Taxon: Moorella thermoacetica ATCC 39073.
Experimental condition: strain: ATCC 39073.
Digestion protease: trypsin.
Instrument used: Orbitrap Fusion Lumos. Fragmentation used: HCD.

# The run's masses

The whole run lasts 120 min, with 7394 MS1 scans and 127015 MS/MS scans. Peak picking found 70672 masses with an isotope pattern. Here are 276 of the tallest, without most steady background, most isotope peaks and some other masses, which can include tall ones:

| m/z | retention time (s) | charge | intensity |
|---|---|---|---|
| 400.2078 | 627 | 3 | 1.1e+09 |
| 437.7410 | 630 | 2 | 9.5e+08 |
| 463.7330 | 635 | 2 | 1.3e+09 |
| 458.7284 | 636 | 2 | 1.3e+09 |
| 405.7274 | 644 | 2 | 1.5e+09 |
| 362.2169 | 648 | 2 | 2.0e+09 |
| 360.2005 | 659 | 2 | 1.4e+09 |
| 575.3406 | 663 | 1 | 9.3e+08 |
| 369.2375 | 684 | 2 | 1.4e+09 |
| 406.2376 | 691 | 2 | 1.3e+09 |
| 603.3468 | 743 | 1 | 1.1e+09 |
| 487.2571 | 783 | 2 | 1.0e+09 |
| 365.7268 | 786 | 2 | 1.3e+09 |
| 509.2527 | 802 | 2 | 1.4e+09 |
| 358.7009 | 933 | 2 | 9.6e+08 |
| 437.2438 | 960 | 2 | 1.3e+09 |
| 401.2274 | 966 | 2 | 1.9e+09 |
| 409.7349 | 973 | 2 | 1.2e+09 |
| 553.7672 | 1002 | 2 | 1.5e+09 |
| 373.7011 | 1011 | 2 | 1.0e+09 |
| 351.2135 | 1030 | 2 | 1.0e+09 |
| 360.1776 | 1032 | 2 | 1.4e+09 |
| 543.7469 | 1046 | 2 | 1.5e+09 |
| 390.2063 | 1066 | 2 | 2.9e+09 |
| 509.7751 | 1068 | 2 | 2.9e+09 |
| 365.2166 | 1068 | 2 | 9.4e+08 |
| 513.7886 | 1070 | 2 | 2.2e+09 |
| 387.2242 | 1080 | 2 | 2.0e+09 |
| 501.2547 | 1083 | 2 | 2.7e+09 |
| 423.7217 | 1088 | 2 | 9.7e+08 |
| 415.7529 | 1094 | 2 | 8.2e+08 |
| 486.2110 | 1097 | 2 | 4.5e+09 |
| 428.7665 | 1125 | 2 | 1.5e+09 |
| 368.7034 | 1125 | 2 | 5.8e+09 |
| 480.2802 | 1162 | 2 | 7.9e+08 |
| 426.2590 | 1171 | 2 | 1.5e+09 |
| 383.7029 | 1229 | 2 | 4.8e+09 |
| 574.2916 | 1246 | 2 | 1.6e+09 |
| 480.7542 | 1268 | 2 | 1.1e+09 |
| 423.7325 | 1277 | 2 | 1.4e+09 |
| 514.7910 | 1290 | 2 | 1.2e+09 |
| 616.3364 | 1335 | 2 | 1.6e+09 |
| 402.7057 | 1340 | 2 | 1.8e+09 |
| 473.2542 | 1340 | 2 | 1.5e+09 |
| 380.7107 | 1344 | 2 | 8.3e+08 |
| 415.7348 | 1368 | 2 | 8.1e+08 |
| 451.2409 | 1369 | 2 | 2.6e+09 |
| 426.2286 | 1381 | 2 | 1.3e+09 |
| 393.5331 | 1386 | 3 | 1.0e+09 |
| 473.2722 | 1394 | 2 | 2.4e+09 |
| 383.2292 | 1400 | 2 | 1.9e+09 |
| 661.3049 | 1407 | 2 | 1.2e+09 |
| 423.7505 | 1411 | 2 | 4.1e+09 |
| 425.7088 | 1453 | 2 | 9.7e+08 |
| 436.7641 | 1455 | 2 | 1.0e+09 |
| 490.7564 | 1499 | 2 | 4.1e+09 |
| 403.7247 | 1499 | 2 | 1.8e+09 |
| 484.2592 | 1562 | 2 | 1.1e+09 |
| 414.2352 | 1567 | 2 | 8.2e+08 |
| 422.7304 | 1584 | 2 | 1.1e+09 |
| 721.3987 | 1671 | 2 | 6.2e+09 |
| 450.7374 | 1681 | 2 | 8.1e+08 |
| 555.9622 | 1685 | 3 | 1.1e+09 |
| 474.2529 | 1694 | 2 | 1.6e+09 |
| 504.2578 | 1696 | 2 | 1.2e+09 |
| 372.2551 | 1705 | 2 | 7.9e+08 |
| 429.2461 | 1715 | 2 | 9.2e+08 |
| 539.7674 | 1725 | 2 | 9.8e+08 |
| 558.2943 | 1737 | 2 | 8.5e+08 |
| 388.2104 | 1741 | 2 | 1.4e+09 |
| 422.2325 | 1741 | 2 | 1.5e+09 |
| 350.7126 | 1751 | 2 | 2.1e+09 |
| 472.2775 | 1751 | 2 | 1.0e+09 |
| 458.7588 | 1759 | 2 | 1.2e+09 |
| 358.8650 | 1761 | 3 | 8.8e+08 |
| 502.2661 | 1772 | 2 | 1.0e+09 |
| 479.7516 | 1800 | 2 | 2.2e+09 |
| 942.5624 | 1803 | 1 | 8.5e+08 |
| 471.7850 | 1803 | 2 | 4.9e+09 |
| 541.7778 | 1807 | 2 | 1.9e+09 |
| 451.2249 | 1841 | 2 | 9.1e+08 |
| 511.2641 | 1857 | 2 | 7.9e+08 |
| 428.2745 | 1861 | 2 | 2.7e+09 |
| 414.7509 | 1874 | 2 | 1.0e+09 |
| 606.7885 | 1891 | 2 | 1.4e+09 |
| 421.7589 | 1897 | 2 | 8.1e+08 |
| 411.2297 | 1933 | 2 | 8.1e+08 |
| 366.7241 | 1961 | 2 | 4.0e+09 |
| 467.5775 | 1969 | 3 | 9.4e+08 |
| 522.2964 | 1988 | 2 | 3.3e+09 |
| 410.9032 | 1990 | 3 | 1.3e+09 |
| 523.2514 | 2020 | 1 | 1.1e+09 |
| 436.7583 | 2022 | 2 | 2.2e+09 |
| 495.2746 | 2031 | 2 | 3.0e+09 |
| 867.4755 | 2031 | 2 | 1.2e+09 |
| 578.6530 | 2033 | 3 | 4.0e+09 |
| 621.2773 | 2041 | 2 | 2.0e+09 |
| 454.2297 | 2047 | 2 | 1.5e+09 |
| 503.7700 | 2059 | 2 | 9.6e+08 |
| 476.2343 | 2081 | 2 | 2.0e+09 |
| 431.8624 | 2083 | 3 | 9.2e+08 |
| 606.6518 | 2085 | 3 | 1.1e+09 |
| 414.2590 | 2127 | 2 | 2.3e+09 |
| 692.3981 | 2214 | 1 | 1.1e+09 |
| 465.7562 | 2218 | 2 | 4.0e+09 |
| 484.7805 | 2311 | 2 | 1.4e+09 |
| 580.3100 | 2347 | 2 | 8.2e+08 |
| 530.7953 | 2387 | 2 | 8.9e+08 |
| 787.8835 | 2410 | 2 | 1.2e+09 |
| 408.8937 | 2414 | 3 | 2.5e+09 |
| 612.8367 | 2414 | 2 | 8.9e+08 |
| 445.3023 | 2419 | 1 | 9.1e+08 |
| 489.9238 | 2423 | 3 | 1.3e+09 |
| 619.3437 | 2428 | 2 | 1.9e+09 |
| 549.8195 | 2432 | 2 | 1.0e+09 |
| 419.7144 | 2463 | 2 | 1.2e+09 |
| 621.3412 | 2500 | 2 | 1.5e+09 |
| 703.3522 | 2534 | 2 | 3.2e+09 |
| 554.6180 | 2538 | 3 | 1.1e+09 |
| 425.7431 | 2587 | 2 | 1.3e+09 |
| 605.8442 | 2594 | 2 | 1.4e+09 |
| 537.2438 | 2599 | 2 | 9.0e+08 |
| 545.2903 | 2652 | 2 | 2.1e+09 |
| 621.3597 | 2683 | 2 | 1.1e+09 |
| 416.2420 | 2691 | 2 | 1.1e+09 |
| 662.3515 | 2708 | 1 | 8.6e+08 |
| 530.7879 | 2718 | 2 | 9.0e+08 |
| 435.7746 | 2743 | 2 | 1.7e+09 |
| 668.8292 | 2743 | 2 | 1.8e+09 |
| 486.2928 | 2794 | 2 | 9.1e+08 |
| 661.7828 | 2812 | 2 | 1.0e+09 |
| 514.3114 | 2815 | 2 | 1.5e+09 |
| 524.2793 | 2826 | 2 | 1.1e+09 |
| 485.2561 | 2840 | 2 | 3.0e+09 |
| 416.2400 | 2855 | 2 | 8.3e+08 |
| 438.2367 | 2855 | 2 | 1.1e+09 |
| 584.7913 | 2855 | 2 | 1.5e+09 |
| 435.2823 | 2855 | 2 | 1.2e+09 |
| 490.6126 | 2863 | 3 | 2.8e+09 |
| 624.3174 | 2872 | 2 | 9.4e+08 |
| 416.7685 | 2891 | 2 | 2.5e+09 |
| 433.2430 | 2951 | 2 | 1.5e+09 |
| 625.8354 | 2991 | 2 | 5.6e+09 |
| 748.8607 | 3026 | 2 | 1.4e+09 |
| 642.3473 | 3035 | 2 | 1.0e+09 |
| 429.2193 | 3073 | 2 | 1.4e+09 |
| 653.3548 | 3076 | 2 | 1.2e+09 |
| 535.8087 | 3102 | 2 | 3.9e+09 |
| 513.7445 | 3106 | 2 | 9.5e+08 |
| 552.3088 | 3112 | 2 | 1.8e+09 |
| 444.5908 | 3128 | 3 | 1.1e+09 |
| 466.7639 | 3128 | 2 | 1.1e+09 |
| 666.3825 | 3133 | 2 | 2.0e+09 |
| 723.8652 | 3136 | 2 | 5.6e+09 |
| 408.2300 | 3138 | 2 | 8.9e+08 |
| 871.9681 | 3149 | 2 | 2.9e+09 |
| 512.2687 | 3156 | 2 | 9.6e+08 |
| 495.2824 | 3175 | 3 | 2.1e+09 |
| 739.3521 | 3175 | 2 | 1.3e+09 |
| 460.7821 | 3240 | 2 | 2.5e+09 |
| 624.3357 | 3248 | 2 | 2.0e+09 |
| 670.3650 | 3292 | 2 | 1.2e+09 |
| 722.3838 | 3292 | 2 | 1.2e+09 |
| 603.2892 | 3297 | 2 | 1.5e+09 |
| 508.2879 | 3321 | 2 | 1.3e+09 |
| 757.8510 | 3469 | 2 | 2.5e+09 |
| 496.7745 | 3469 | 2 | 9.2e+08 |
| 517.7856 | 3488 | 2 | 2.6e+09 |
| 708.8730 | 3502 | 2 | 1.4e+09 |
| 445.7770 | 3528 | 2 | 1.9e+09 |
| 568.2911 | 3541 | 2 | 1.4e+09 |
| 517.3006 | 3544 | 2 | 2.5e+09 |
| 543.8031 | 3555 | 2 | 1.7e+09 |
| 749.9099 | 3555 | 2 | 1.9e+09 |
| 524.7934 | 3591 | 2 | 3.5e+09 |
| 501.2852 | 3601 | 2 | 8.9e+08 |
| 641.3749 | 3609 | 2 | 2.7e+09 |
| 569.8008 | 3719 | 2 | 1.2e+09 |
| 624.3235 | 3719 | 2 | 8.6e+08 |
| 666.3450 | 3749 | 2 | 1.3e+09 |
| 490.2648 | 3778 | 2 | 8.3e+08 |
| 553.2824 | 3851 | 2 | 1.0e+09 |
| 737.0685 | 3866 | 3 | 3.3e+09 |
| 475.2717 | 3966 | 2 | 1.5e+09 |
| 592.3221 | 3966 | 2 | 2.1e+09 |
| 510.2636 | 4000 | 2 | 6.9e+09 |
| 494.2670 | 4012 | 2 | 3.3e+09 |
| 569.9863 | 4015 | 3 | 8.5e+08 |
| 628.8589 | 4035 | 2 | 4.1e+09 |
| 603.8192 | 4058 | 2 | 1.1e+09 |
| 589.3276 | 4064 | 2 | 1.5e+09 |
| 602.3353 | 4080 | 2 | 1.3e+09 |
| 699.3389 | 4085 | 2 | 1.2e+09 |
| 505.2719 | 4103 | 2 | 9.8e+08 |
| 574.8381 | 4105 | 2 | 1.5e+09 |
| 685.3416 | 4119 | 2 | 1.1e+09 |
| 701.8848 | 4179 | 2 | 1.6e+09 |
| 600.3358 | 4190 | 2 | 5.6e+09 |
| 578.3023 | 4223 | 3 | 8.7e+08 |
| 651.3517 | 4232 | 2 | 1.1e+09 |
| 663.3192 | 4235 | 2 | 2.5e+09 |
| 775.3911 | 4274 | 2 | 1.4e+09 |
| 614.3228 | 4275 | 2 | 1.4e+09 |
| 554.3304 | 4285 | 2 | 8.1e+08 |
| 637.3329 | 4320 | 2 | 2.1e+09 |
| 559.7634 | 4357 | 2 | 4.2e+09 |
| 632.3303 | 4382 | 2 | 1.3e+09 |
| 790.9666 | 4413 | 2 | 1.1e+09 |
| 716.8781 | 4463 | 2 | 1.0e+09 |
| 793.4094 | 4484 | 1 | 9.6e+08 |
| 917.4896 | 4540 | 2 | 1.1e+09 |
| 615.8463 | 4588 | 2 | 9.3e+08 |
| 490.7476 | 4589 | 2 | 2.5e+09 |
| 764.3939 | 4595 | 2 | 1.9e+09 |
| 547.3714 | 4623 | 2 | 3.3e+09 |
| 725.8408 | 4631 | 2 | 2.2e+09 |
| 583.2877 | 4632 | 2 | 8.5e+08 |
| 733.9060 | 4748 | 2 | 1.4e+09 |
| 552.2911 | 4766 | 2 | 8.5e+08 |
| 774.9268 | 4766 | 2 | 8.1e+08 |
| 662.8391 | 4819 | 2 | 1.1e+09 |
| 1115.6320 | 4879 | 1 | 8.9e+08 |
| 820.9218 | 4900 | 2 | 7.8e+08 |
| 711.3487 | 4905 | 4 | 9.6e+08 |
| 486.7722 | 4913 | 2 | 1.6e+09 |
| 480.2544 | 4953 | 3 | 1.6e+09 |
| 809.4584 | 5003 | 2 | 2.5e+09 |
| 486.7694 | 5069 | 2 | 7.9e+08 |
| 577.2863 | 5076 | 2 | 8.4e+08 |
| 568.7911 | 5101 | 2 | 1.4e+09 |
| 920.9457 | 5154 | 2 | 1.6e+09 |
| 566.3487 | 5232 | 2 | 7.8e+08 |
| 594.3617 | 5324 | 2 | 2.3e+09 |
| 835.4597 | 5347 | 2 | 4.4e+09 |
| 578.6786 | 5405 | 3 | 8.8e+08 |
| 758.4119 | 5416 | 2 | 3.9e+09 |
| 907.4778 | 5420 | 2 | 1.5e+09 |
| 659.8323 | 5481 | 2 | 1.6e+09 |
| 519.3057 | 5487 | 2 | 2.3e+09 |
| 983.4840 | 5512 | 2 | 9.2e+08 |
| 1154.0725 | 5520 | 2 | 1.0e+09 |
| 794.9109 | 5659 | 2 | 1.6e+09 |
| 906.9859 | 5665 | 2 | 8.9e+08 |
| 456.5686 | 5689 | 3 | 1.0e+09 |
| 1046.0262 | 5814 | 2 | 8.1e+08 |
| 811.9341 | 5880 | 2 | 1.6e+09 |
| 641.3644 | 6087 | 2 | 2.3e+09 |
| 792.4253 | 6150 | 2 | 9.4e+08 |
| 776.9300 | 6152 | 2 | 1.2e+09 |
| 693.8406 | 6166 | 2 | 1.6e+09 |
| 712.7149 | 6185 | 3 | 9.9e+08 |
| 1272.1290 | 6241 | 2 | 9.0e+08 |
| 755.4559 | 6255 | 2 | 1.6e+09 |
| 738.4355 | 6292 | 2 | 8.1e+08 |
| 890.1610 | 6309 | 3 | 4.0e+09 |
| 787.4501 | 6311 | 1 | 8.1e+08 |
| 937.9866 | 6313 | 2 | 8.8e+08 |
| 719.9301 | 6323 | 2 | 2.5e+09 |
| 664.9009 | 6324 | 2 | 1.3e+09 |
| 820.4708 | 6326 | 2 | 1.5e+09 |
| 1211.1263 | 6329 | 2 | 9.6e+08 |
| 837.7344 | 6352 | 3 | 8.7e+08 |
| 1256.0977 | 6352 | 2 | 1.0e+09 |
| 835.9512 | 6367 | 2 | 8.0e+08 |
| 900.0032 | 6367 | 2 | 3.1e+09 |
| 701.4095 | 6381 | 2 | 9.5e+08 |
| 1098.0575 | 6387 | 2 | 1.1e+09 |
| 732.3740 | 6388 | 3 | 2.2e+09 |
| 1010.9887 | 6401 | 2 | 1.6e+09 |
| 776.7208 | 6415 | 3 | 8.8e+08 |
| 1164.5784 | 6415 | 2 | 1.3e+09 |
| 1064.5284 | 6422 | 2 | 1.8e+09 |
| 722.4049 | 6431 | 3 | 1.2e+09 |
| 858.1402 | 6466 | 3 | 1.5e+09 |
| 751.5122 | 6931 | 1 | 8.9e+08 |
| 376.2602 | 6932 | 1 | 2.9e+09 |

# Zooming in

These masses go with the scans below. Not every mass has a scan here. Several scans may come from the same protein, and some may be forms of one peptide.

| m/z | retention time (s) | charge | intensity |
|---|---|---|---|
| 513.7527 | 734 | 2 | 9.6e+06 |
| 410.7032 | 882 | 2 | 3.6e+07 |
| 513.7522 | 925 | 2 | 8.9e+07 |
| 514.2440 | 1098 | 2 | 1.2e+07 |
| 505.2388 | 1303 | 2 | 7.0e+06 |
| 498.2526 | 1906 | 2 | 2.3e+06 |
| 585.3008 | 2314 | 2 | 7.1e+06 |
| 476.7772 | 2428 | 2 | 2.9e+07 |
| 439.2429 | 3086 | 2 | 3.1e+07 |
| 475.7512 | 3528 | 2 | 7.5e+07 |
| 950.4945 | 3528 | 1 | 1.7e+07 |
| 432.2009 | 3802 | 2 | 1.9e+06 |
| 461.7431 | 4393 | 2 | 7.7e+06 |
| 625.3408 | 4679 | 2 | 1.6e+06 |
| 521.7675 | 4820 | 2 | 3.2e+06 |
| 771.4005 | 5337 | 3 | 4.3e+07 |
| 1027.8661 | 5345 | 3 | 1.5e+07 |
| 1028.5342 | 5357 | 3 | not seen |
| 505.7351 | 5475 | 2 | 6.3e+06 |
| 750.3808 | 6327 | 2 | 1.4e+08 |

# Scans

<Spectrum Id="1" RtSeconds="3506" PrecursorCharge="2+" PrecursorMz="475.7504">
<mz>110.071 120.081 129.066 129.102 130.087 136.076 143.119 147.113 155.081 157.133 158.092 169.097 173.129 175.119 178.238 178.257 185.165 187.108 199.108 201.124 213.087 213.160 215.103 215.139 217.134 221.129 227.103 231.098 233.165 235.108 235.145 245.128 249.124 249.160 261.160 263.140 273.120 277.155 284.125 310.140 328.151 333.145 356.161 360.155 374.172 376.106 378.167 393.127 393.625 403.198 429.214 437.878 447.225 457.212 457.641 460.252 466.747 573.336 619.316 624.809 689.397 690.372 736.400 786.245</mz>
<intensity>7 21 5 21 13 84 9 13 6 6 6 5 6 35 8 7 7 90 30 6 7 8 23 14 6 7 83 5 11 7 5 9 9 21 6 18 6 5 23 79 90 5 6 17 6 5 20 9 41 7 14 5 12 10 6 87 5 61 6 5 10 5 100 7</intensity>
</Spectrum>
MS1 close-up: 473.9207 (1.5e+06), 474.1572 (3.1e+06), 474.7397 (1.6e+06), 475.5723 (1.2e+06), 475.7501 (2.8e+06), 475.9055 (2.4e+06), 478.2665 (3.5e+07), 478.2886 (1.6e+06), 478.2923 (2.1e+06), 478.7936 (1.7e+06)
Candidate: DVYLGLDR (prob. 95%)
From: Alanine--tRNA ligase (alaS, Q2RHZ3)
Ions assigned: 136.076 [imm(Y)]; 158.092 [y1-NH3]; 175.119 [y1]; 187.108 [a2]; 215.103 [b2]; 235.145 [internal VY-CO]; 249.160 [internal YL-CO]; 263.140 [internal VY]; 273.120 [y2-NH3]; 277.155 [internal YL]; 360.155 [b3-H2O]; 378.167 [b3]; 460.252 [y4]; 466.747 [precursor-H2O++]; 573.336 [y5]; 736.400 [y6]

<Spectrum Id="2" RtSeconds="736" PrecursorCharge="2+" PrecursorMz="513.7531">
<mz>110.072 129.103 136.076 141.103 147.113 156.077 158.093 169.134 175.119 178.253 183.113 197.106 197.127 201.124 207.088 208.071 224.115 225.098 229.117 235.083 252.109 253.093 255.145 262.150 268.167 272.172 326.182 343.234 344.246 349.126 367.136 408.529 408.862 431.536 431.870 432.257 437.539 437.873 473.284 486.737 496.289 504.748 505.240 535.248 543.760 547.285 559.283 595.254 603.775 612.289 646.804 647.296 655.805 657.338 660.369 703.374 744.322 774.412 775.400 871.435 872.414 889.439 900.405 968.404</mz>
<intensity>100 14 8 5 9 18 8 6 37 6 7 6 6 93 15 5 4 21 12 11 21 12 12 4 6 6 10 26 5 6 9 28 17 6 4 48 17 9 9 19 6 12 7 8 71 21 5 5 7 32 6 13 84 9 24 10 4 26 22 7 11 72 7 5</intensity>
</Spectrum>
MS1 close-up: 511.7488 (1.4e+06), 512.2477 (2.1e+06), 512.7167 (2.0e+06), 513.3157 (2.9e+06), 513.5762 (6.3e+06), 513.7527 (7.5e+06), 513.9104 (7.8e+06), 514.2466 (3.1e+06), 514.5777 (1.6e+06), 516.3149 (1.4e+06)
Candidate: HNDLDTVGR (prob. 99%)
From: Alanine--tRNA ligase (alaS, Q2RHZ3)
Ions assigned: 110.072 [imm(H)]; 158.093 [y1-NH3]; 175.119 [y1]; 224.115 [a2]; 235.083 [b2-NH3]; 252.109 [b2]; 349.126 [b3-H2O]; 367.136 [b3]; 432.257 [y4]; 504.748 [precursor-H2O++]; 505.240 [precursor-NH3++]; 547.285 [y5]; 595.254 [b5]; 660.369 [y6]; 775.400 [y7]; 871.435 [y8-H2O]; 872.414 [y8-NH3]; 889.439 [y8]

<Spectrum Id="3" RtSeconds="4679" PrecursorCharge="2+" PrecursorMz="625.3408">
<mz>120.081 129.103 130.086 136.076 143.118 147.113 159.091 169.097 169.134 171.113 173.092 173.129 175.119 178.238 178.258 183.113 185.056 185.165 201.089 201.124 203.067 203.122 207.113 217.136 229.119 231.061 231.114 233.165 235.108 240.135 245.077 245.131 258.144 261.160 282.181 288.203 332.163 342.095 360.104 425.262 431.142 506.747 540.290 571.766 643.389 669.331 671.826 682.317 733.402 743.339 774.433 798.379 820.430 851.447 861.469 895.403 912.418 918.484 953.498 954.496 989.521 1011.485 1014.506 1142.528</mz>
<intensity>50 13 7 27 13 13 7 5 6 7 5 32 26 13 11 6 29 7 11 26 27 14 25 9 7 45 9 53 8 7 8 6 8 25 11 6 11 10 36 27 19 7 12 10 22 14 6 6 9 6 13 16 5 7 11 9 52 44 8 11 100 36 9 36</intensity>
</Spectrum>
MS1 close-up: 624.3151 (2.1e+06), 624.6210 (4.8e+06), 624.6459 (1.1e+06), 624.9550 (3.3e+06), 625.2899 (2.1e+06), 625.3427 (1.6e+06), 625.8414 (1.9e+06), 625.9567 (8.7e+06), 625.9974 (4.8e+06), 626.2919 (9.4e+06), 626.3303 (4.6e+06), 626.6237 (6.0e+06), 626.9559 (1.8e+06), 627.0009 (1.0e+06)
Candidate: FLAGSMGNLLAR (prob. 99%)
From: Cobalt ABC transporter CbiQ, permease subunit (Moth_1862, Q2RHC7)
Ions assigned: 120.081 [imm(F)]; 175.119 [y1]; 233.165 [a2]; 261.160 [b2]; 643.389 [y6]; 774.433 [y7]; 861.469 [y8]; 918.484 [y9]; 989.521 [y10]
Likely also present: DDEAVSIMVNEEDHLR [z=3] - 231.061 [b2]; 288.203 [y2]; 360.104 [b3]; 425.262 [y3]; 431.142 [b4]; 540.290 [y4]; 669.331 [y5]; 798.379 [y6]; 912.418 [y7]; 1011.485 [y8]; 1142.528 [y9]

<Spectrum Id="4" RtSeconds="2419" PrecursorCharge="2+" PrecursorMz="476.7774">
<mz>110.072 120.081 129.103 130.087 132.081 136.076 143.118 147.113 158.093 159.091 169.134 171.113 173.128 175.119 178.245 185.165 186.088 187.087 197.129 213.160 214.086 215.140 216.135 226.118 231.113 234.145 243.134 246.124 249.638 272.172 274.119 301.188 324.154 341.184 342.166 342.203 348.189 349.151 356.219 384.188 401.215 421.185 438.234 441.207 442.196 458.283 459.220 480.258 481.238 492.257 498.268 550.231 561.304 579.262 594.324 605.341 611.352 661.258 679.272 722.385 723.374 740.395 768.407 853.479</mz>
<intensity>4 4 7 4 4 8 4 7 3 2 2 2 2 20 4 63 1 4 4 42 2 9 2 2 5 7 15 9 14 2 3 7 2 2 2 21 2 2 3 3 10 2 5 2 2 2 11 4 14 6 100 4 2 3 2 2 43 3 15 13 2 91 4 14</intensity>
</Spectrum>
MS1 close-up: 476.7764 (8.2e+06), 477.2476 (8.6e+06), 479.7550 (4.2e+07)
Candidate: VLELPPER (prob. 99%)
From: Alanine--tRNA ligase (alaS, Q2RHZ3)
Ions assigned: 158.093 [y1-NH3]; 175.119 [y1]; 185.165 [a2]; 213.160 [b2]; 215.140 [internal LE-CO]; 243.134 [internal LE]; 249.638 [y4++]; 324.154 [internal PPE]; 342.203 [b3]; 356.219 [internal LEL]; 384.188 [y3-NH3]; 401.215 [y3]; 480.258 [y4-H2O]; 481.238 [y4-NH3]; 498.268 [y4]; 594.324 [y5-NH3]; 611.352 [y5]; 722.385 [y6-H2O]; 723.374 [y6-NH3]; 740.395 [y6]; 853.479 [y7]
Likely also present: NAYIPGYR [z=2] - 186.088 [b2]; 349.151 [b3]; 492.257 [y4]; 605.341 [y5]; 768.407 [y6]

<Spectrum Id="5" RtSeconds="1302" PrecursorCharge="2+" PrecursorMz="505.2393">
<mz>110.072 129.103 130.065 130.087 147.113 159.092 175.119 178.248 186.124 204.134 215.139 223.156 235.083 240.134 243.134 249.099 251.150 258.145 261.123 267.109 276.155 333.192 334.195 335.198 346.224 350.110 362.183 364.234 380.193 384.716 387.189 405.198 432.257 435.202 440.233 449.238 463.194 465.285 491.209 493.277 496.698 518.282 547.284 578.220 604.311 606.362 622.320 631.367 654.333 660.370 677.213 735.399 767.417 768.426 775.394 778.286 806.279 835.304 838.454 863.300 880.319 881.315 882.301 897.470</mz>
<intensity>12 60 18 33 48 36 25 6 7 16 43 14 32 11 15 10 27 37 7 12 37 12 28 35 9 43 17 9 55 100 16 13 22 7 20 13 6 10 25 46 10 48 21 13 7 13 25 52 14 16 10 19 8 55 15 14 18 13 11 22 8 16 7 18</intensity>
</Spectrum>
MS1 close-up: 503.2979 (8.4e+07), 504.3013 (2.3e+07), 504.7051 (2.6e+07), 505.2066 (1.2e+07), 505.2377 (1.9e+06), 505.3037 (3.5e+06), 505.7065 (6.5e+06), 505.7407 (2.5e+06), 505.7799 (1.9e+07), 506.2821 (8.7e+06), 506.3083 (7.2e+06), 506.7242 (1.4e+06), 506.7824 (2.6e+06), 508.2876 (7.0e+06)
Candidate: HN[-17.0265]DLDTVGR (prob. 40%)
From: Alanine--tRNA ligase (alaS, Q2RHZ3), if the peptide is right
Ions assigned: 110.072 [imm(H)]; 175.119 [y1]; 235.083 [b2]; 350.110 [b3]; 432.257 [y4]; 435.202 [a4]; 463.194 [b4]; 547.284 [y5]; 578.220 [b5]; 660.370 [y6]; 775.394 [y7]

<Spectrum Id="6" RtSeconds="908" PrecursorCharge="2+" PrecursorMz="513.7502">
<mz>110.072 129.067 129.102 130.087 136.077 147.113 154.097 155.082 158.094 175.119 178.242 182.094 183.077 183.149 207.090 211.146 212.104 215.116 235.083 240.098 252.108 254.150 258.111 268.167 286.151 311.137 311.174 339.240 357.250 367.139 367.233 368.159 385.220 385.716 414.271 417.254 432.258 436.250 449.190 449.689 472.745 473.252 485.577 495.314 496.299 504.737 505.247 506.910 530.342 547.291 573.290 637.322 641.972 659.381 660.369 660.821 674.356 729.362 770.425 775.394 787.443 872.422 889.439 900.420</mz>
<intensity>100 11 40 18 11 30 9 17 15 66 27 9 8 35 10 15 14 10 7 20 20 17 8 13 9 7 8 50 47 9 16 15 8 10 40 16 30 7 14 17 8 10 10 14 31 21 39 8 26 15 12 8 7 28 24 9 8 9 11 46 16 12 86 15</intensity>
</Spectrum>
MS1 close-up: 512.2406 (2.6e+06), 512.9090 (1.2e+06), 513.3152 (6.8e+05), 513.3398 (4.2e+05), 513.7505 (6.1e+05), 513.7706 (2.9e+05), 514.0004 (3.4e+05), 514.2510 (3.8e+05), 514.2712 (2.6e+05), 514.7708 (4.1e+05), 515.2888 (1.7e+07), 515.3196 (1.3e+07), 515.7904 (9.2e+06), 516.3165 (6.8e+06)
Same precursor as scan 2, but 3 min later. The peaks in common include scan 2's b2, b3, y1, y4, y5, y6, y7 and y8.
Candidate: HNDLDTVGR (prob. 99%)
From: Alanine--tRNA ligase (alaS, Q2RHZ3)
Ions assigned: 110.072 [imm(H)]; 158.094 [y1-NH3]; 175.119 [y1]; 215.116 [y2-NH3]; 235.083 [b2-NH3]; 252.108 [b2]; 367.139 [b3]; 432.258 [y4]; 505.247 [precursor-NH3++]; 547.291 [y5]; 660.369 [y6]; 775.394 [y7]; 872.422 [y8-NH3]; 889.439 [y8]

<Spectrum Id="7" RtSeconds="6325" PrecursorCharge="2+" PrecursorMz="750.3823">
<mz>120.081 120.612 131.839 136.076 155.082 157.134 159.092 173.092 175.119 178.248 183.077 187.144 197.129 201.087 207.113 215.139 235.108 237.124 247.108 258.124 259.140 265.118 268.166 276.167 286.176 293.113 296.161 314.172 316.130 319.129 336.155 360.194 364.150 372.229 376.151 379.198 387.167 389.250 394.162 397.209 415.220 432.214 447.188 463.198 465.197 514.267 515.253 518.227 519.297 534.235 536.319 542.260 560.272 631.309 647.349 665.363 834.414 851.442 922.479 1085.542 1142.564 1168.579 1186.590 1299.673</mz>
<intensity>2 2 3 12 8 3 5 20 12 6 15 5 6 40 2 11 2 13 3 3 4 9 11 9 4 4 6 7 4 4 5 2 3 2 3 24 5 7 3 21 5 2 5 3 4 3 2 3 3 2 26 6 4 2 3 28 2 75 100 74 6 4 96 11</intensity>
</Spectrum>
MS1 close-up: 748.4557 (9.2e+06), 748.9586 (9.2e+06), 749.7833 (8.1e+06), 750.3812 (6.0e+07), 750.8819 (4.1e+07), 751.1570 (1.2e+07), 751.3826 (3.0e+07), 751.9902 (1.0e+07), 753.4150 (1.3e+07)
Candidate: EAITYAWEFLTR (prob. 99%)
From: Alanine--tRNA ligase (alaS, Q2RHZ3)
Ions assigned: 120.081 [imm(F)]; 136.076 [imm(Y)]; 159.092 [imm(W)]; 173.092 [a2]; 175.119 [y1]; 183.077 [b2-H2O]; 187.144 [internal IT-CO]; 197.129 [internal IT-H2O]; 201.087 [b2]; 207.113 [internal YA-CO]; 215.139 [internal IT]; 235.108 [internal YA]; 237.124 [internal TY-CO]; 247.108 [internal TY-H2O]; 258.124 [internal AW]; 259.140 [y2-NH3]; 265.118 [internal TY]; 276.167 [y2]; 286.176 [a3]; 296.161 [b3-H2O]; 314.172 [b3]; 316.130 [internal WE]; 336.155 [internal TYA]; 372.229 [y3-NH3]; 387.167 [internal AWE]; 389.250 [y3]; 397.209 [b4-H2O]; 415.220 [b4]; 463.198 [internal WEF]; 519.297 [y4-NH3]; 534.235 [internal AWEF]; 536.319 [y4]; 560.272 [b5-H2O]; 631.309 [b6-H2O]; 647.349 [y5-H2O]; 665.363 [y5]; 834.414 [y6-NH3]; 851.442 [y6]; 922.479 [y7]; 1085.542 [y8]; 1168.579 [y9-H2O]; 1186.590 [y9]; 1299.673 [y10]

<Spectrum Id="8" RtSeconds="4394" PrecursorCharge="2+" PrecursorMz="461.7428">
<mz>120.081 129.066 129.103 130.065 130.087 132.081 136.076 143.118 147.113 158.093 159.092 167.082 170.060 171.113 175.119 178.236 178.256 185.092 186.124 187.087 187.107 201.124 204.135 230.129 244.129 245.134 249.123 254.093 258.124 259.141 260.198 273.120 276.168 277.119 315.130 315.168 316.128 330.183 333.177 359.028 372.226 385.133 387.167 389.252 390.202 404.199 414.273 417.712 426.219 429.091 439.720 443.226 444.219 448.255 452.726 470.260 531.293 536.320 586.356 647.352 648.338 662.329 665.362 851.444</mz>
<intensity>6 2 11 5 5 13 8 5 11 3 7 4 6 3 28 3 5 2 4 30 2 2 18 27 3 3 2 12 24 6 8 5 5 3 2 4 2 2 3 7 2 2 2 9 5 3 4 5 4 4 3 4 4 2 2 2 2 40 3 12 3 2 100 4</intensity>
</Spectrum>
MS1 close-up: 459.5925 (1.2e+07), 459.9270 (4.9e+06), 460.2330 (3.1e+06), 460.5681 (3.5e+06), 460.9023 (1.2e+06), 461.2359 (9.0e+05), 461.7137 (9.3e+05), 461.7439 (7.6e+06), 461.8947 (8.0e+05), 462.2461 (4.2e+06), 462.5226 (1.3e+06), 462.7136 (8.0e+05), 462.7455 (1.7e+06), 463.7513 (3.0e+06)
Relative to scan 7, this peptide measures about 577.28 Da lighter. The peaks in common include scan 7's y1, y2, y3, y4, y5 and y6.
Candidate: AWEFLTR (prob. 99%)
From: Alanine--tRNA ligase (alaS, Q2RHZ3)
Ions assigned: 120.081 [imm(F)]; 158.093 [y1-NH3]; 159.092 [imm(W)]; 175.119 [y1]; 230.129 [a2]; 249.123 [internal EF-CO]; 258.124 [b2]; 259.141 [y2-NH3]; 276.168 [y2]; 277.119 [internal EF]; 316.128 [internal WE]; 372.226 [y3-NH3]; 387.167 [b3]; 389.252 [y3]; 390.202 [internal EFL]; 417.712 [y6-NH3++]; 536.320 [y4]; 647.352 [y5-H2O]; 648.338 [y5-NH3]; 665.362 [y5]; 851.444 [y6]

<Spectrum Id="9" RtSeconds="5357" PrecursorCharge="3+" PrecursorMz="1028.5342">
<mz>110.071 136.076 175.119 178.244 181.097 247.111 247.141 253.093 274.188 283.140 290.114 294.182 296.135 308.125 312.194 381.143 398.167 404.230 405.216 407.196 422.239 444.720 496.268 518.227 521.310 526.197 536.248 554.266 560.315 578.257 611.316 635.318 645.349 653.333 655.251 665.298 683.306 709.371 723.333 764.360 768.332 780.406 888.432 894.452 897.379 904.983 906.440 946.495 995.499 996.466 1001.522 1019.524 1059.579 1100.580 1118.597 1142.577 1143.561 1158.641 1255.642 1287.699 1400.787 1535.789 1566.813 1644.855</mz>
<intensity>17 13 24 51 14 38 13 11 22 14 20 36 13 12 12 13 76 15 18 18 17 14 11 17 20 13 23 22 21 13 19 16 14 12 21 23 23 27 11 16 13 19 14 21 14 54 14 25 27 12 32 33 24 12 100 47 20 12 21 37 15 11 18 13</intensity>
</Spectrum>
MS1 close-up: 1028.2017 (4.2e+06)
Candidate: GHTIVHSSSLVPANDPTLLFTNAGMVQFK with an M+2 precursor (prob. 95%); GHTIVHSSSLVPAN[+0.9840]DPTLLFTNAGMVQFK with an M+1 precursor (prob. 5%)
From: Alanine--tRNA ligase (alaS, Q2RHZ3)
Ions assigned, assuming the first: 110.071 [imm(H)]; 283.140 [internal PAN]; 294.182 [y2]; 296.135 [b3]; 312.194 [internal PTL]; 398.167 [internal PAND]; 404.230 [y3-H2O]; 405.216 [y3-NH3]; 422.239 [y3]; 444.720 [b9-H2O++]; 521.310 [y4]; 635.318 [y5-NH3]; 645.349 [b6]; 709.371 [y6]; 780.406 [y7]; 888.432 [b9-H2O]; 894.452 [y8]; 904.983 [b18-H2O++]; 906.440 [b9]; 995.499 [y9]; 1001.522 [b10-H2O]; 1019.524 [b10]; 1100.580 [b11-H2O]; 1118.597 [b11]; 1142.577 [y10]; 1255.642 [y11]; 1566.813 [y14]

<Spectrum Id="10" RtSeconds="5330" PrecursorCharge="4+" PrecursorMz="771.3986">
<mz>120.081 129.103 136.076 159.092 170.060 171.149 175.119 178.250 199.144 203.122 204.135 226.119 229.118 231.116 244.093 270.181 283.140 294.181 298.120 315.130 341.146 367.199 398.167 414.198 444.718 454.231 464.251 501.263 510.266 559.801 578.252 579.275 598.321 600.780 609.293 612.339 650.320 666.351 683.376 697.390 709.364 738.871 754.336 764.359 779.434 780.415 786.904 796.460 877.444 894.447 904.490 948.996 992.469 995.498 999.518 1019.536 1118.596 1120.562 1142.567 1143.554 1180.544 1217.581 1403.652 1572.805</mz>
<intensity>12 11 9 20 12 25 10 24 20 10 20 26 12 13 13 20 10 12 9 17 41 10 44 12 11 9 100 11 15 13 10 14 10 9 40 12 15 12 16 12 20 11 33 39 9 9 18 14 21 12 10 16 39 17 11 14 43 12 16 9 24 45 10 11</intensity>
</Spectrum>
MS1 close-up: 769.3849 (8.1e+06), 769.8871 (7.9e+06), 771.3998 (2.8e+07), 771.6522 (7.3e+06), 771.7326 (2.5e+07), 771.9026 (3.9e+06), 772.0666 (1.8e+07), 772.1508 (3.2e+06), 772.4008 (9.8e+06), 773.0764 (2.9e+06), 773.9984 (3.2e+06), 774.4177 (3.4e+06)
Candidate: GHTIVHSSSLVPAN[+0.9840]DPTLLFTNAGMVQFK (prob. 80%); GHTIVHSSSLVPANDPTLLFTNAGMVQFK with an M+1 precursor (prob. 10%)
From: Alanine--tRNA ligase (alaS, Q2RHZ3)
Ions assigned, assuming the first: 120.081 [imm(F)]; 129.103 [y1-H2O]; 294.181 [y2]; 444.718 [b9-H2O++]; 501.263 [b10-H2O++]; 510.266 [b10++]; 559.801 [b11++]; 709.364 [y6]; 780.415 [y7]; 894.447 [y8]; 995.498 [y9]; 1019.536 [b10]; 1118.596 [b11]; 1142.567 [y10]

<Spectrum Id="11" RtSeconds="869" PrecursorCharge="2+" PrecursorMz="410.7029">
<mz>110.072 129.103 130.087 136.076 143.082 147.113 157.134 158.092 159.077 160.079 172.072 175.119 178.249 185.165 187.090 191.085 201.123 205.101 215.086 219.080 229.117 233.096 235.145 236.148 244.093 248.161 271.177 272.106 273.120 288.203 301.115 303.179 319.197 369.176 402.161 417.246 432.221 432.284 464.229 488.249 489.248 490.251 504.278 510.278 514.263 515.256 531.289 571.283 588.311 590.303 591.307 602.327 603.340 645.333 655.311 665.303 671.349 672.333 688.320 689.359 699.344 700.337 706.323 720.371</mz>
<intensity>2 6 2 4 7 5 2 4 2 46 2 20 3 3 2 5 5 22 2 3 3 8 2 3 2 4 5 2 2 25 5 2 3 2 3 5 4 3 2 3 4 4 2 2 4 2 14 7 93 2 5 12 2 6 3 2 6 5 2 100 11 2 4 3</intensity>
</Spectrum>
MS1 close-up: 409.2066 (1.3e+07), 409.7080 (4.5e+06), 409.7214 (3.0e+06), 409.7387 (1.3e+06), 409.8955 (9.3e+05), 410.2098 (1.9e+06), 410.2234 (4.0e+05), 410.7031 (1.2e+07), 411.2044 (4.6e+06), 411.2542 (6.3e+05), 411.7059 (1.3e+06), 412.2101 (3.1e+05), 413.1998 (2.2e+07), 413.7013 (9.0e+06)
Candidate: MTGNELR (prob. 99%)
From: Alanine--tRNA ligase (alaS, Q2RHZ3)
Ions assigned: 158.092 [y1-NH3]; 159.077 [internal TG]; 172.072 [internal GN]; 175.119 [y1]; 205.101 [a2]; 215.086 [b2-H2O]; 233.096 [b2]; 244.093 [internal NE]; 271.177 [y2-NH3]; 272.106 [b3-H2O]; 273.120 [internal TGN]; 288.203 [y2]; 301.115 [internal GNE]; 402.161 [internal TGNE]; 417.246 [y3]; 514.263 [y4-NH3]; 531.289 [y4]; 571.283 [y5-NH3]; 588.311 [y5]; 671.349 [y6-H2O]; 672.333 [y6-NH3]; 689.359 [y6]

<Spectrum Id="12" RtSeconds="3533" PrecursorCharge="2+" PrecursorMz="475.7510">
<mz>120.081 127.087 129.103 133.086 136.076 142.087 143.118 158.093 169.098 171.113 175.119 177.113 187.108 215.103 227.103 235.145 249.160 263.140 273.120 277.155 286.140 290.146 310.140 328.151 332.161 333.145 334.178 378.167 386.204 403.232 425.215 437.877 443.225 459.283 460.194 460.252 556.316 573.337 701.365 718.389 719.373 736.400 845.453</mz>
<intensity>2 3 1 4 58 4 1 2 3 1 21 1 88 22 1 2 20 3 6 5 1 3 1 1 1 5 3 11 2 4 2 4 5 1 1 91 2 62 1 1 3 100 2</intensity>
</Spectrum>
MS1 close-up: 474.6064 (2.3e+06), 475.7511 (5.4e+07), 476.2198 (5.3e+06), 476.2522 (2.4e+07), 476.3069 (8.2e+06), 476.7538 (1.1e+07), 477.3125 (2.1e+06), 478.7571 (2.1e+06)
The same precursor as scan 1 and at about the same time. Shared peaks include that scan's b2, b3, y1, y4, y5 and y6.
Candidate: DVYLGLDR (prob. 99%)
From: Alanine--tRNA ligase (alaS, Q2RHZ3)
Ions assigned: 136.076 [imm(Y)]; 143.118 [internal LG-CO]; 158.093 [y1-NH3]; 171.113 [internal LG]; 175.119 [y1]; 187.108 [a2]; 215.103 [b2]; 235.145 [internal VY-CO]; 249.160 [internal YL-CO]; 263.140 [internal VY]; 273.120 [y2-NH3]; 277.155 [internal YL]; 286.140 [internal GLD]; 290.146 [y2]; 334.178 [internal YLG]; 378.167 [b3]; 386.204 [y3-NH3]; 403.232 [y3]; 443.225 [y4-NH3]; 460.252 [y4]; 573.337 [y5]; 718.389 [y6-H2O]; 719.373 [y6-NH3]; 736.400 [y6]

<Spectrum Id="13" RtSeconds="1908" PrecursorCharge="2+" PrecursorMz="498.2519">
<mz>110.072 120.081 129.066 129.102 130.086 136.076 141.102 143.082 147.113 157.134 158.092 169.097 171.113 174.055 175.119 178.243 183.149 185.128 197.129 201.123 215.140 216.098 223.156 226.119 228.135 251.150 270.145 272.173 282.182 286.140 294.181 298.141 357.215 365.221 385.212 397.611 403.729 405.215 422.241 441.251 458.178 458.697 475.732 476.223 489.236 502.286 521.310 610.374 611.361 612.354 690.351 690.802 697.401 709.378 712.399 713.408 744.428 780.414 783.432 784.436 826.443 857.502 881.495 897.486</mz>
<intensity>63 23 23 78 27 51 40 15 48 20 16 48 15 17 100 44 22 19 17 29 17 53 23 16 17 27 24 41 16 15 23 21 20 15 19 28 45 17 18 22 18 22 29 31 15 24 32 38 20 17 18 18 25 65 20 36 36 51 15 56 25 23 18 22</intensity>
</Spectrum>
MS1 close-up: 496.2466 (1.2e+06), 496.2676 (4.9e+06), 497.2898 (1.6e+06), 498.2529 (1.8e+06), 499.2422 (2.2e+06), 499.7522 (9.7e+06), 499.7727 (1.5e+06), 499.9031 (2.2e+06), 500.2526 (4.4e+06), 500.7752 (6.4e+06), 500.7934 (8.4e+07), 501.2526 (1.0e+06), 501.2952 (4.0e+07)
Candidate: TNAGMVQFK (prob. 99%)
From: Alanine--tRNA ligase (alaS, Q2RHZ3)
Ions assigned: 120.081 [imm(F)]; 129.102 [y1-H2O]; 130.086 [y1-NH3]; 147.113 [y1]; 216.098 [b2]; 294.181 [y2]; 405.215 [y3-NH3]; 422.241 [y3]; 458.178 [b5-NH3]; 521.310 [y4]; 709.378 [y6]; 780.414 [y7]

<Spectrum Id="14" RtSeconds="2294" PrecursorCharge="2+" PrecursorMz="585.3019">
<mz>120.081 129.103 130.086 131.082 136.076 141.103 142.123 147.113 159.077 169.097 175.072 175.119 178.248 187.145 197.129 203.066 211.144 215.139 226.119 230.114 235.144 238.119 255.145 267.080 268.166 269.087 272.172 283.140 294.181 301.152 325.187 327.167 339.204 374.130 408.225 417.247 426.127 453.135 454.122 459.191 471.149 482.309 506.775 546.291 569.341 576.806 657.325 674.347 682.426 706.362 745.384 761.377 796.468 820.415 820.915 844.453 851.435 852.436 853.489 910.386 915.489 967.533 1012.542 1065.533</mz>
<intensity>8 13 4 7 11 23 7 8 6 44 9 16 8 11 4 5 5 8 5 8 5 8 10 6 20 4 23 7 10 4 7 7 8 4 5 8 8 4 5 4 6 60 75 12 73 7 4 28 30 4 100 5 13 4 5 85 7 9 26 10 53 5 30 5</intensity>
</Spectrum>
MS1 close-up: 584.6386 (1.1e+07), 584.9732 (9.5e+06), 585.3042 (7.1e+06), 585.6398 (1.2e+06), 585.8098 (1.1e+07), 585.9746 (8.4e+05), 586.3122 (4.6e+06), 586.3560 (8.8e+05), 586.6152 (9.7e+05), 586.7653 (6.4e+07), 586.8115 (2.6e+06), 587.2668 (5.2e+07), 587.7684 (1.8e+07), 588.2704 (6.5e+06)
Candidate: DSNGNLSPLPR (prob. 99%)
From: Alanine--tRNA ligase (alaS, Q2RHZ3)
Ions assigned: 175.072 [a2]; 175.119 [y1]; 203.066 [b2]; 255.145 [y2-NH3]; 272.172 [y2]; 374.130 [b4]; 471.149 [b5-NH3]; 482.309 [y4]; 569.341 [y5]; 682.426 [y6]; 796.468 [y7]; 853.489 [y8]; 967.533 [y9]

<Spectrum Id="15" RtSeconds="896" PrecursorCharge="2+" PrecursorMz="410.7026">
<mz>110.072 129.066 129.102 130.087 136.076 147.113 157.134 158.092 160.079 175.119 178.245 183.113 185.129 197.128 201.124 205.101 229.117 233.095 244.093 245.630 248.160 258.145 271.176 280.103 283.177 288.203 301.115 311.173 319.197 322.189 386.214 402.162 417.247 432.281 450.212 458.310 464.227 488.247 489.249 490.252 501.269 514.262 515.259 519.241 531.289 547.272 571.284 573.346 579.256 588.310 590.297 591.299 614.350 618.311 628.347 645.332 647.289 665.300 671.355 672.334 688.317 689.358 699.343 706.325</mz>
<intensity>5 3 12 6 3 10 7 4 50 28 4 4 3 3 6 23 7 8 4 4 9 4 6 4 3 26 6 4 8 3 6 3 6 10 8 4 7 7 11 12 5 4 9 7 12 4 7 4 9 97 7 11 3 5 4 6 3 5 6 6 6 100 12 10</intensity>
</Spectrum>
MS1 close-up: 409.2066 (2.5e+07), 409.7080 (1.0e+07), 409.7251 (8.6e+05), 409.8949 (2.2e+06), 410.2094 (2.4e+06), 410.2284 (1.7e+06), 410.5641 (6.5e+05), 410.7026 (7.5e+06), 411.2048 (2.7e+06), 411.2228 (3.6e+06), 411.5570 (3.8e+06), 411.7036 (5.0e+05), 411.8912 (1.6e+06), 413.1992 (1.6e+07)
The same precursor as scan 11 and at about the same time. The peaks in common include that scan's b2, y1, y2, y3, y4, y5 and y6.
Candidate: MTGNELR (prob. 99%)
From: Alanine--tRNA ligase (alaS, Q2RHZ3)
Ions assigned: 158.092 [y1-NH3]; 175.119 [y1]; 205.101 [a2]; 233.095 [b2]; 244.093 [internal NE]; 271.176 [y2-NH3]; 288.203 [y2]; 301.115 [internal GNE]; 402.162 [internal TGNE]; 417.247 [y3]; 514.262 [y4-NH3]; 531.289 [y4]; 571.284 [y5-NH3]; 588.310 [y5]; 672.334 [y6-NH3]; 689.358 [y6]

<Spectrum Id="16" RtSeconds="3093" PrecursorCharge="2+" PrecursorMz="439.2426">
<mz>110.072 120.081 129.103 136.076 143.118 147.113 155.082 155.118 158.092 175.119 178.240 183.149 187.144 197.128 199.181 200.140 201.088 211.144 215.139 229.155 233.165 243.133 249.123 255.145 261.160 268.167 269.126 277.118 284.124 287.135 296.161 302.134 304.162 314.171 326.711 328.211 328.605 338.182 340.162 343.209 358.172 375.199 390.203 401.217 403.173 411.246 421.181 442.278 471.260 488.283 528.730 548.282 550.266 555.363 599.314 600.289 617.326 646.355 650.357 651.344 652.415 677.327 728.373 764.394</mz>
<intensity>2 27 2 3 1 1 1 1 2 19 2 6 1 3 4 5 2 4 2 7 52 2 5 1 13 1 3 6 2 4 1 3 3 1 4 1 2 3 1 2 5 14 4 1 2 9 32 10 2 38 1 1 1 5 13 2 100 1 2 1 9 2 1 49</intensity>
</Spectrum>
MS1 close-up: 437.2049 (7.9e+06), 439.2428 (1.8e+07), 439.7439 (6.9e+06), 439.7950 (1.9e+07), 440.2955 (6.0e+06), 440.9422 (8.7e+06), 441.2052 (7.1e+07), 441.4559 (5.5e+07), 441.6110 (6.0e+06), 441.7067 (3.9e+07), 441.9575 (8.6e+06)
Candidate: LTLPDYR (prob. 85%); IEISPYR (prob. 10%)
From: Cobalt ABC transporter CbiQ, permease subunit (Moth_1862, Q2RHC7)
Ions assigned, assuming the first: 136.076 [imm(Y)]; 158.092 [y1-NH3]; 175.119 [y1]; 187.144 [a2]; 197.128 [b2-H2O]; 215.139 [b2]; 338.182 [y2]; 550.266 [y4]; 764.394 [y6]
Likely also present: LIPLVAPR [z=2] - 343.209 [y3]; 442.278 [y4]; 555.363 [y5]; 652.415 [y6]

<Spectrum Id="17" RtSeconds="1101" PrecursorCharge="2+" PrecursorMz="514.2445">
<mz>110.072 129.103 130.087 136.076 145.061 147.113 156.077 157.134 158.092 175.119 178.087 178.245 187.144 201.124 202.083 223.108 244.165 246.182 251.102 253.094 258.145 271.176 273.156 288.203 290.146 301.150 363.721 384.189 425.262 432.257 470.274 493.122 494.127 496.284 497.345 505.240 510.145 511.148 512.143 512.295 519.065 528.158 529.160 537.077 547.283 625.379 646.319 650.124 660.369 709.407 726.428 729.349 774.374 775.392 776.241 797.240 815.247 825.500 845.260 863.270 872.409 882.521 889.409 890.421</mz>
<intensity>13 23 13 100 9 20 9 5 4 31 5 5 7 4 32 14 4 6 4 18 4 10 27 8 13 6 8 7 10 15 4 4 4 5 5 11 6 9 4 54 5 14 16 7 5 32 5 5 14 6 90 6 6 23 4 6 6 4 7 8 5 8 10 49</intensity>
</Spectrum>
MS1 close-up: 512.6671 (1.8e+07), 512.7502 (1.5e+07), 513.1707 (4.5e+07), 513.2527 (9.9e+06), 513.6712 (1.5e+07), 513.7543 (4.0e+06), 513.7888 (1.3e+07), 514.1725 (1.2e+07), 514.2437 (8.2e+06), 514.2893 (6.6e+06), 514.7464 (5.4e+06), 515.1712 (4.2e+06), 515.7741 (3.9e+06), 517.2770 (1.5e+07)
Against scan 2, this peptide measures about 0.98 Da heavier. Recurring here: scan 2's y1, y4, y5, y6 and y7. Moved by the same mass: that scan's b2 to 253.094, y8 to 890.421.
Candidate: HN[+0.9840]DLDTVGR (prob. 99%)
From: Alanine--tRNA ligase (alaS, Q2RHZ3)
Ions assigned: 110.072 [imm(H)]; 158.092 [y1-NH3]; 175.119 [y1]; 253.094 [b2]; 258.145 [internal TVG]; 432.257 [y4]; 505.240 [precursor-H2O++]; 547.283 [y5]; 660.369 [y6]; 775.392 [y7]; 872.409 [y8-H2O]; 890.421 [y8]

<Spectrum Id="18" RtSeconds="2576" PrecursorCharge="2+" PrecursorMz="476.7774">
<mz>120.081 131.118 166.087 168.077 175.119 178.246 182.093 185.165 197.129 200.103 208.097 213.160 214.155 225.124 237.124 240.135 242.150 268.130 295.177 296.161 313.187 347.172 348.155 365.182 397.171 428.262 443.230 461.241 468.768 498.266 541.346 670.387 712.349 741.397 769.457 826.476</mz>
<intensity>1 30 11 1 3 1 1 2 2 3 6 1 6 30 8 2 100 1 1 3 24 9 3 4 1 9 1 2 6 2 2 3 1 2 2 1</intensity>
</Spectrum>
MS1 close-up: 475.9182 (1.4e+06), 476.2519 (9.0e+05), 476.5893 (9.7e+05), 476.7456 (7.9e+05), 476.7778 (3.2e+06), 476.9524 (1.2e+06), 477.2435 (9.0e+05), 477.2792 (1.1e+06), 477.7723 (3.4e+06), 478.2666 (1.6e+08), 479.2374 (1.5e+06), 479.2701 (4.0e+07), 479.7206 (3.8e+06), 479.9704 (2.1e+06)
The same precursor as scan 4, but 3 min later. The peaks in common include scan 4's b2, y1 and y4.
Candidate: VLELPPER (prob. 90%)
From: Alanine--tRNA ligase (alaS, Q2RHZ3)
Ions assigned: 175.119 [y1]; 185.165 [a2]; 213.160 [b2]; 498.266 [y4]

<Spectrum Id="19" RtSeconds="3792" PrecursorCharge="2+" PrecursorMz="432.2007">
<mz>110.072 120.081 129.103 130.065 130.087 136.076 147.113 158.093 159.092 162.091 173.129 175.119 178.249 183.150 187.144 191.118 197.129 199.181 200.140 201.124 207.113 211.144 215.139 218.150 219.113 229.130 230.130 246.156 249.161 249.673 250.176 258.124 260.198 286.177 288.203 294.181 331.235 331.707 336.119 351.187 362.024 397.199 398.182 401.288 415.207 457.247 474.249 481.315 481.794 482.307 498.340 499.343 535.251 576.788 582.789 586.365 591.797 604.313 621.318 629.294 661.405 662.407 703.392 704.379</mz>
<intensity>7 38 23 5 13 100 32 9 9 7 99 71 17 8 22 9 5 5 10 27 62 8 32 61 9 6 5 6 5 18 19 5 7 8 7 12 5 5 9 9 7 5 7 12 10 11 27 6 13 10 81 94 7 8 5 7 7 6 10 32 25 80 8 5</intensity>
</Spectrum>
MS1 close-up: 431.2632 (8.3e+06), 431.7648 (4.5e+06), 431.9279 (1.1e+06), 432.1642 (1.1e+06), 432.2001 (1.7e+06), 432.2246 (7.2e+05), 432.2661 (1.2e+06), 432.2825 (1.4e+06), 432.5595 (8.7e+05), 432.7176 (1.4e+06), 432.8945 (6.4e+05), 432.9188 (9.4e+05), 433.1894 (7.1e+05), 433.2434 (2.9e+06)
Candidate: SFGDYFK (prob. 50%)
From: Alanine--tRNA ligase (alaS, Q2RHZ3), if the peptide is right
Ions assigned: 120.081 [imm(F)]; 129.103 [y1-H2O]; 130.087 [y1-NH3]; 136.076 [imm(Y)]; 147.113 [y1]; 207.113 [a2]; 294.181 [y2]; 336.119 [internal GDY]; 457.247 [y3]; 629.294 [y5]

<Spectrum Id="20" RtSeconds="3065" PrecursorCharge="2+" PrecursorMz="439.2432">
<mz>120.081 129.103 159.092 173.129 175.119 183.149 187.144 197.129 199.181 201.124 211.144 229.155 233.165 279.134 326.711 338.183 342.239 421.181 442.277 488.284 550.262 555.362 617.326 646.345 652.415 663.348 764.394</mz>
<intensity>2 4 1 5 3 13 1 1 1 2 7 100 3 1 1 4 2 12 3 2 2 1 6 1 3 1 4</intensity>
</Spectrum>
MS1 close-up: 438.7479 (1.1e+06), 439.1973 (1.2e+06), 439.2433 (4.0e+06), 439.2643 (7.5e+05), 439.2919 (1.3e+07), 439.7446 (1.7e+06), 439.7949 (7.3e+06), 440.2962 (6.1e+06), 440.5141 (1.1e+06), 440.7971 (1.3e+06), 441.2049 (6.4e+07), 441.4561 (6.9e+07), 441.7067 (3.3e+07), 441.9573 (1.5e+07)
Same precursor as scan 16 and at about the same time. The peaks in common include scan 16's y1, y2, y4 and y6.
Candidate: LTLPDYR (prob. 90%)
From: Cobalt ABC transporter CbiQ, permease subunit (Moth_1862, Q2RHC7)
Ions assigned: 175.119 [y1]; 187.144 [a2]; 197.129 [b2-H2O]; 338.183 [y2]; 550.262 [y4]; 663.348 [y5]; 764.394 [y6]

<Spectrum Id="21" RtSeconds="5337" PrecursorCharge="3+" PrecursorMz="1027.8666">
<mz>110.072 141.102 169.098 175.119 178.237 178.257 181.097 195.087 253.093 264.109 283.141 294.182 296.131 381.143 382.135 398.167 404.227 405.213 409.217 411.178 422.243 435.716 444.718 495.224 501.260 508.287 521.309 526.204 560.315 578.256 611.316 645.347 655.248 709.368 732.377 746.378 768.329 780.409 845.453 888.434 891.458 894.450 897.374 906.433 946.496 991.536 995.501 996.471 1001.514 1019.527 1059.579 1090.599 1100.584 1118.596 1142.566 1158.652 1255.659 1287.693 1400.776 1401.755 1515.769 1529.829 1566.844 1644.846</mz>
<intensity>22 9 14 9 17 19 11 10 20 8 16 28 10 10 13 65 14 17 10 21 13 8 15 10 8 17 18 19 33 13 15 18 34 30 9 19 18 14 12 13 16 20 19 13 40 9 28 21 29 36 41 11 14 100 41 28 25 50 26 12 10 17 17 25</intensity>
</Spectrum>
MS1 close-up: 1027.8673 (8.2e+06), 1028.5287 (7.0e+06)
Compared with scan 13, the neutral mass is about 2086.09 Da heavier. Recurring here: scan 13's y2, y3, y4, y6 and y7.
Candidate: GHTIVHSSSLVPANDPTLLFTNAGMVQFK (prob. 99%)
From: Alanine--tRNA ligase (alaS, Q2RHZ3)
Ions assigned: 110.072 [imm(H)]; 141.102 [internal PA-CO]; 169.098 [internal PA]; 195.087 [b2]; 283.141 [internal PAN]; 294.182 [y2]; 296.131 [b3]; 398.167 [internal PAND]; 404.227 [y3-H2O]; 405.213 [y3-NH3]; 409.217 [b4]; 422.243 [y3]; 444.718 [b9-H2O++]; 495.224 [internal PANDP]; 501.260 [b10-H2O++]; 508.287 [b5]; 521.309 [y4]; 645.347 [b6]; 709.368 [y6]; 732.377 [b7]; 780.409 [y7]; 888.434 [b9-H2O]; 894.450 [y8]; 906.433 [b9]; 991.536 [a10]; 995.501 [y9]; 1001.514 [b10-H2O]; 1019.527 [b10]; 1090.599 [a11]; 1100.584 [b11-H2O]; 1118.596 [b11]; 1142.566 [y10]; 1255.659 [y11]; 1515.769 [b15]; 1566.844 [y14]

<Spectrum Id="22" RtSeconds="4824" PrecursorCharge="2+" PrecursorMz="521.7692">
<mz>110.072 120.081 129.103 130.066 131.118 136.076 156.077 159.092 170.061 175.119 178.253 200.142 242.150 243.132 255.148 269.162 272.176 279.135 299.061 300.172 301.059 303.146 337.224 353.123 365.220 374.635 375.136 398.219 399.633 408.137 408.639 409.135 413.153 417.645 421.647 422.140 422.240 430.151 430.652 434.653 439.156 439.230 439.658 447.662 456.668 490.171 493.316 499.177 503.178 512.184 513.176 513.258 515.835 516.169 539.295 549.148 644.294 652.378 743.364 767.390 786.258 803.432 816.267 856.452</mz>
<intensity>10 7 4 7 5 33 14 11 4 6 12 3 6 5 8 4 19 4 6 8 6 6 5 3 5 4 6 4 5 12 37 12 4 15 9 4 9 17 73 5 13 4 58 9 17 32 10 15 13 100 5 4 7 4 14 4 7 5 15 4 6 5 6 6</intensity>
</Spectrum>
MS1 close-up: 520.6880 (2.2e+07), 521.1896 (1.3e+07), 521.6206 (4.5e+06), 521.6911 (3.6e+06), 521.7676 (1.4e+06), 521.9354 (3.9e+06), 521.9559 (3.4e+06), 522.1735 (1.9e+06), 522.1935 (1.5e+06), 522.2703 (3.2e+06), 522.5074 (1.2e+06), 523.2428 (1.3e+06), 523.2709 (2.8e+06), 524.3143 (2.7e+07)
Candidate: WLQDLDPR (prob. 45%)
From: Cobalt ABC transporter CbiQ, permease subunit (Moth_1862, Q2RHC7), if the peptide is right
Ions assigned: 159.092 [imm(W)]; 175.119 [y1]; 255.148 [y2-NH3]; 272.176 [y2]; 300.172 [b2]; 513.258 [precursor-NH3++]; 743.364 [y6]; 856.452 [y7]

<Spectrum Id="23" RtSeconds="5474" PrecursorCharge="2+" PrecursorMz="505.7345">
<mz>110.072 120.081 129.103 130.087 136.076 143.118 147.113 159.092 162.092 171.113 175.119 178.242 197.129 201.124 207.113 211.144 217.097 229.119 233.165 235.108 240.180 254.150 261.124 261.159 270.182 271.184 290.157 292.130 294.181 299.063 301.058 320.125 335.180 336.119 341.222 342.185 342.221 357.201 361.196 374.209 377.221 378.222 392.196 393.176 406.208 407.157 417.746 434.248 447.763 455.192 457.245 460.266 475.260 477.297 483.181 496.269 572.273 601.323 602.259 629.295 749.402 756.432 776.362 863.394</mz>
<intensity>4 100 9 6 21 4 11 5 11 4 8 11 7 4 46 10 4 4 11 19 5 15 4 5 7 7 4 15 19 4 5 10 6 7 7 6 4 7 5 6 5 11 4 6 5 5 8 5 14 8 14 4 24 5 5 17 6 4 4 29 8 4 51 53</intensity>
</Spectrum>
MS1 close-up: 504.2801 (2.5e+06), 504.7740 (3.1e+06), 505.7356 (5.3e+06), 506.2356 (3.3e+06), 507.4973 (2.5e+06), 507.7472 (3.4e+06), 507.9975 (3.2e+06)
Candidate: FSFGDYFK (prob. 99%)
From: Alanine--tRNA ligase (alaS, Q2RHZ3)
Ions assigned: 120.081 [imm(F)]; 129.103 [y1-H2O]; 130.087 [y1-NH3]; 136.076 [imm(Y)]; 147.113 [y1]; 207.113 [a2]; 217.097 [b2-H2O]; 235.108 [b2]; 292.130 [internal SFG]; 294.181 [y2]; 320.125 [internal FGD]; 336.119 [internal GDY]; 407.157 [internal SFGD]; 457.245 [y3]; 572.273 [y4]; 629.295 [y5]; 776.362 [y6]; 863.394 [y7]

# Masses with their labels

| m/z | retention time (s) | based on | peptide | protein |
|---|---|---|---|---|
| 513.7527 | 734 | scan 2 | HNDLDTVGR | alaS |
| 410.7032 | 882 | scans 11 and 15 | MTGNELR | alaS |
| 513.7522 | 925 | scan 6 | HNDLDTVGR | alaS |
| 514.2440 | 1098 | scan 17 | HN[+0.9840]DLDTVGR | alaS |
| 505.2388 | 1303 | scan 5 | HN[-17.0265]DLDTVGR (only a guess) | alaS, if the peptide is right |
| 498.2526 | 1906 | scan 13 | TNAGMVQFK | alaS |
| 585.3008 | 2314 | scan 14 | DSNGNLSPLPR | alaS |
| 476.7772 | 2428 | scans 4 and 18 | VLELPPER | alaS |
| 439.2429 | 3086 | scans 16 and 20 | LTLPDYR | Cobalt ABC transporter CbiQ, permease subunit (Q2RHC7) |
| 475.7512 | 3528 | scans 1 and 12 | DVYLGLDR | alaS |
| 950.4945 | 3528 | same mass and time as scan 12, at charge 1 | DVYLGLDR | alaS |
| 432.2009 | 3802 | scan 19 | SFGDYFK (uncertain) | alaS, if the peptide is right |
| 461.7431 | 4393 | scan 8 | AWEFLTR | alaS |
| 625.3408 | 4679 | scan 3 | FLAGSMGNLLAR | Cobalt ABC transporter CbiQ, permease subunit (Q2RHC7) |
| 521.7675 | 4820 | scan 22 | WLQDLDPR (only a guess) | Cobalt ABC transporter CbiQ, permease subunit (Q2RHC7), if the peptide is right |
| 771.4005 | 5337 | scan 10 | GHTIVHSSSLVPAN[+0.9840]DPTLLFTNAGMVQFK (uncertain) | alaS |
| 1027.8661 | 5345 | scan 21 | GHTIVHSSSLVPANDPTLLFTNAGMVQFK | alaS |
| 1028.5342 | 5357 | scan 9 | GHTIVHSSSLVPANDPTLLFTNAGMVQFK with an M+2 precursor | alaS |
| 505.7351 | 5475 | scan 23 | FSFGDYFK | alaS |
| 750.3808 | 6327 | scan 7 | EAITYAWEFLTR | alaS |

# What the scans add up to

- Scans 1, 2, 4, 6, 7, 8, 9, 10, 11, 12, 13, 14, 15, 17, 18, 21 and 23: 10 peptides of Alanine--tRNA ligase (alaS, Q2RHZ3). These scans cover residues 1-7, 18-54, 73-81, 95-102, 104-123 and 213-223 of its 881 residues. Scans 5 and 19 may belong here too.
- Scans 3, 16 and 20: 2 peptides of Cobalt ABC transporter CbiQ, permease subunit (Moth_1862, Q2RHC7). These scans cover residues 247-258 and 287-293 of its 314 residues. Scan 22 may belong here too.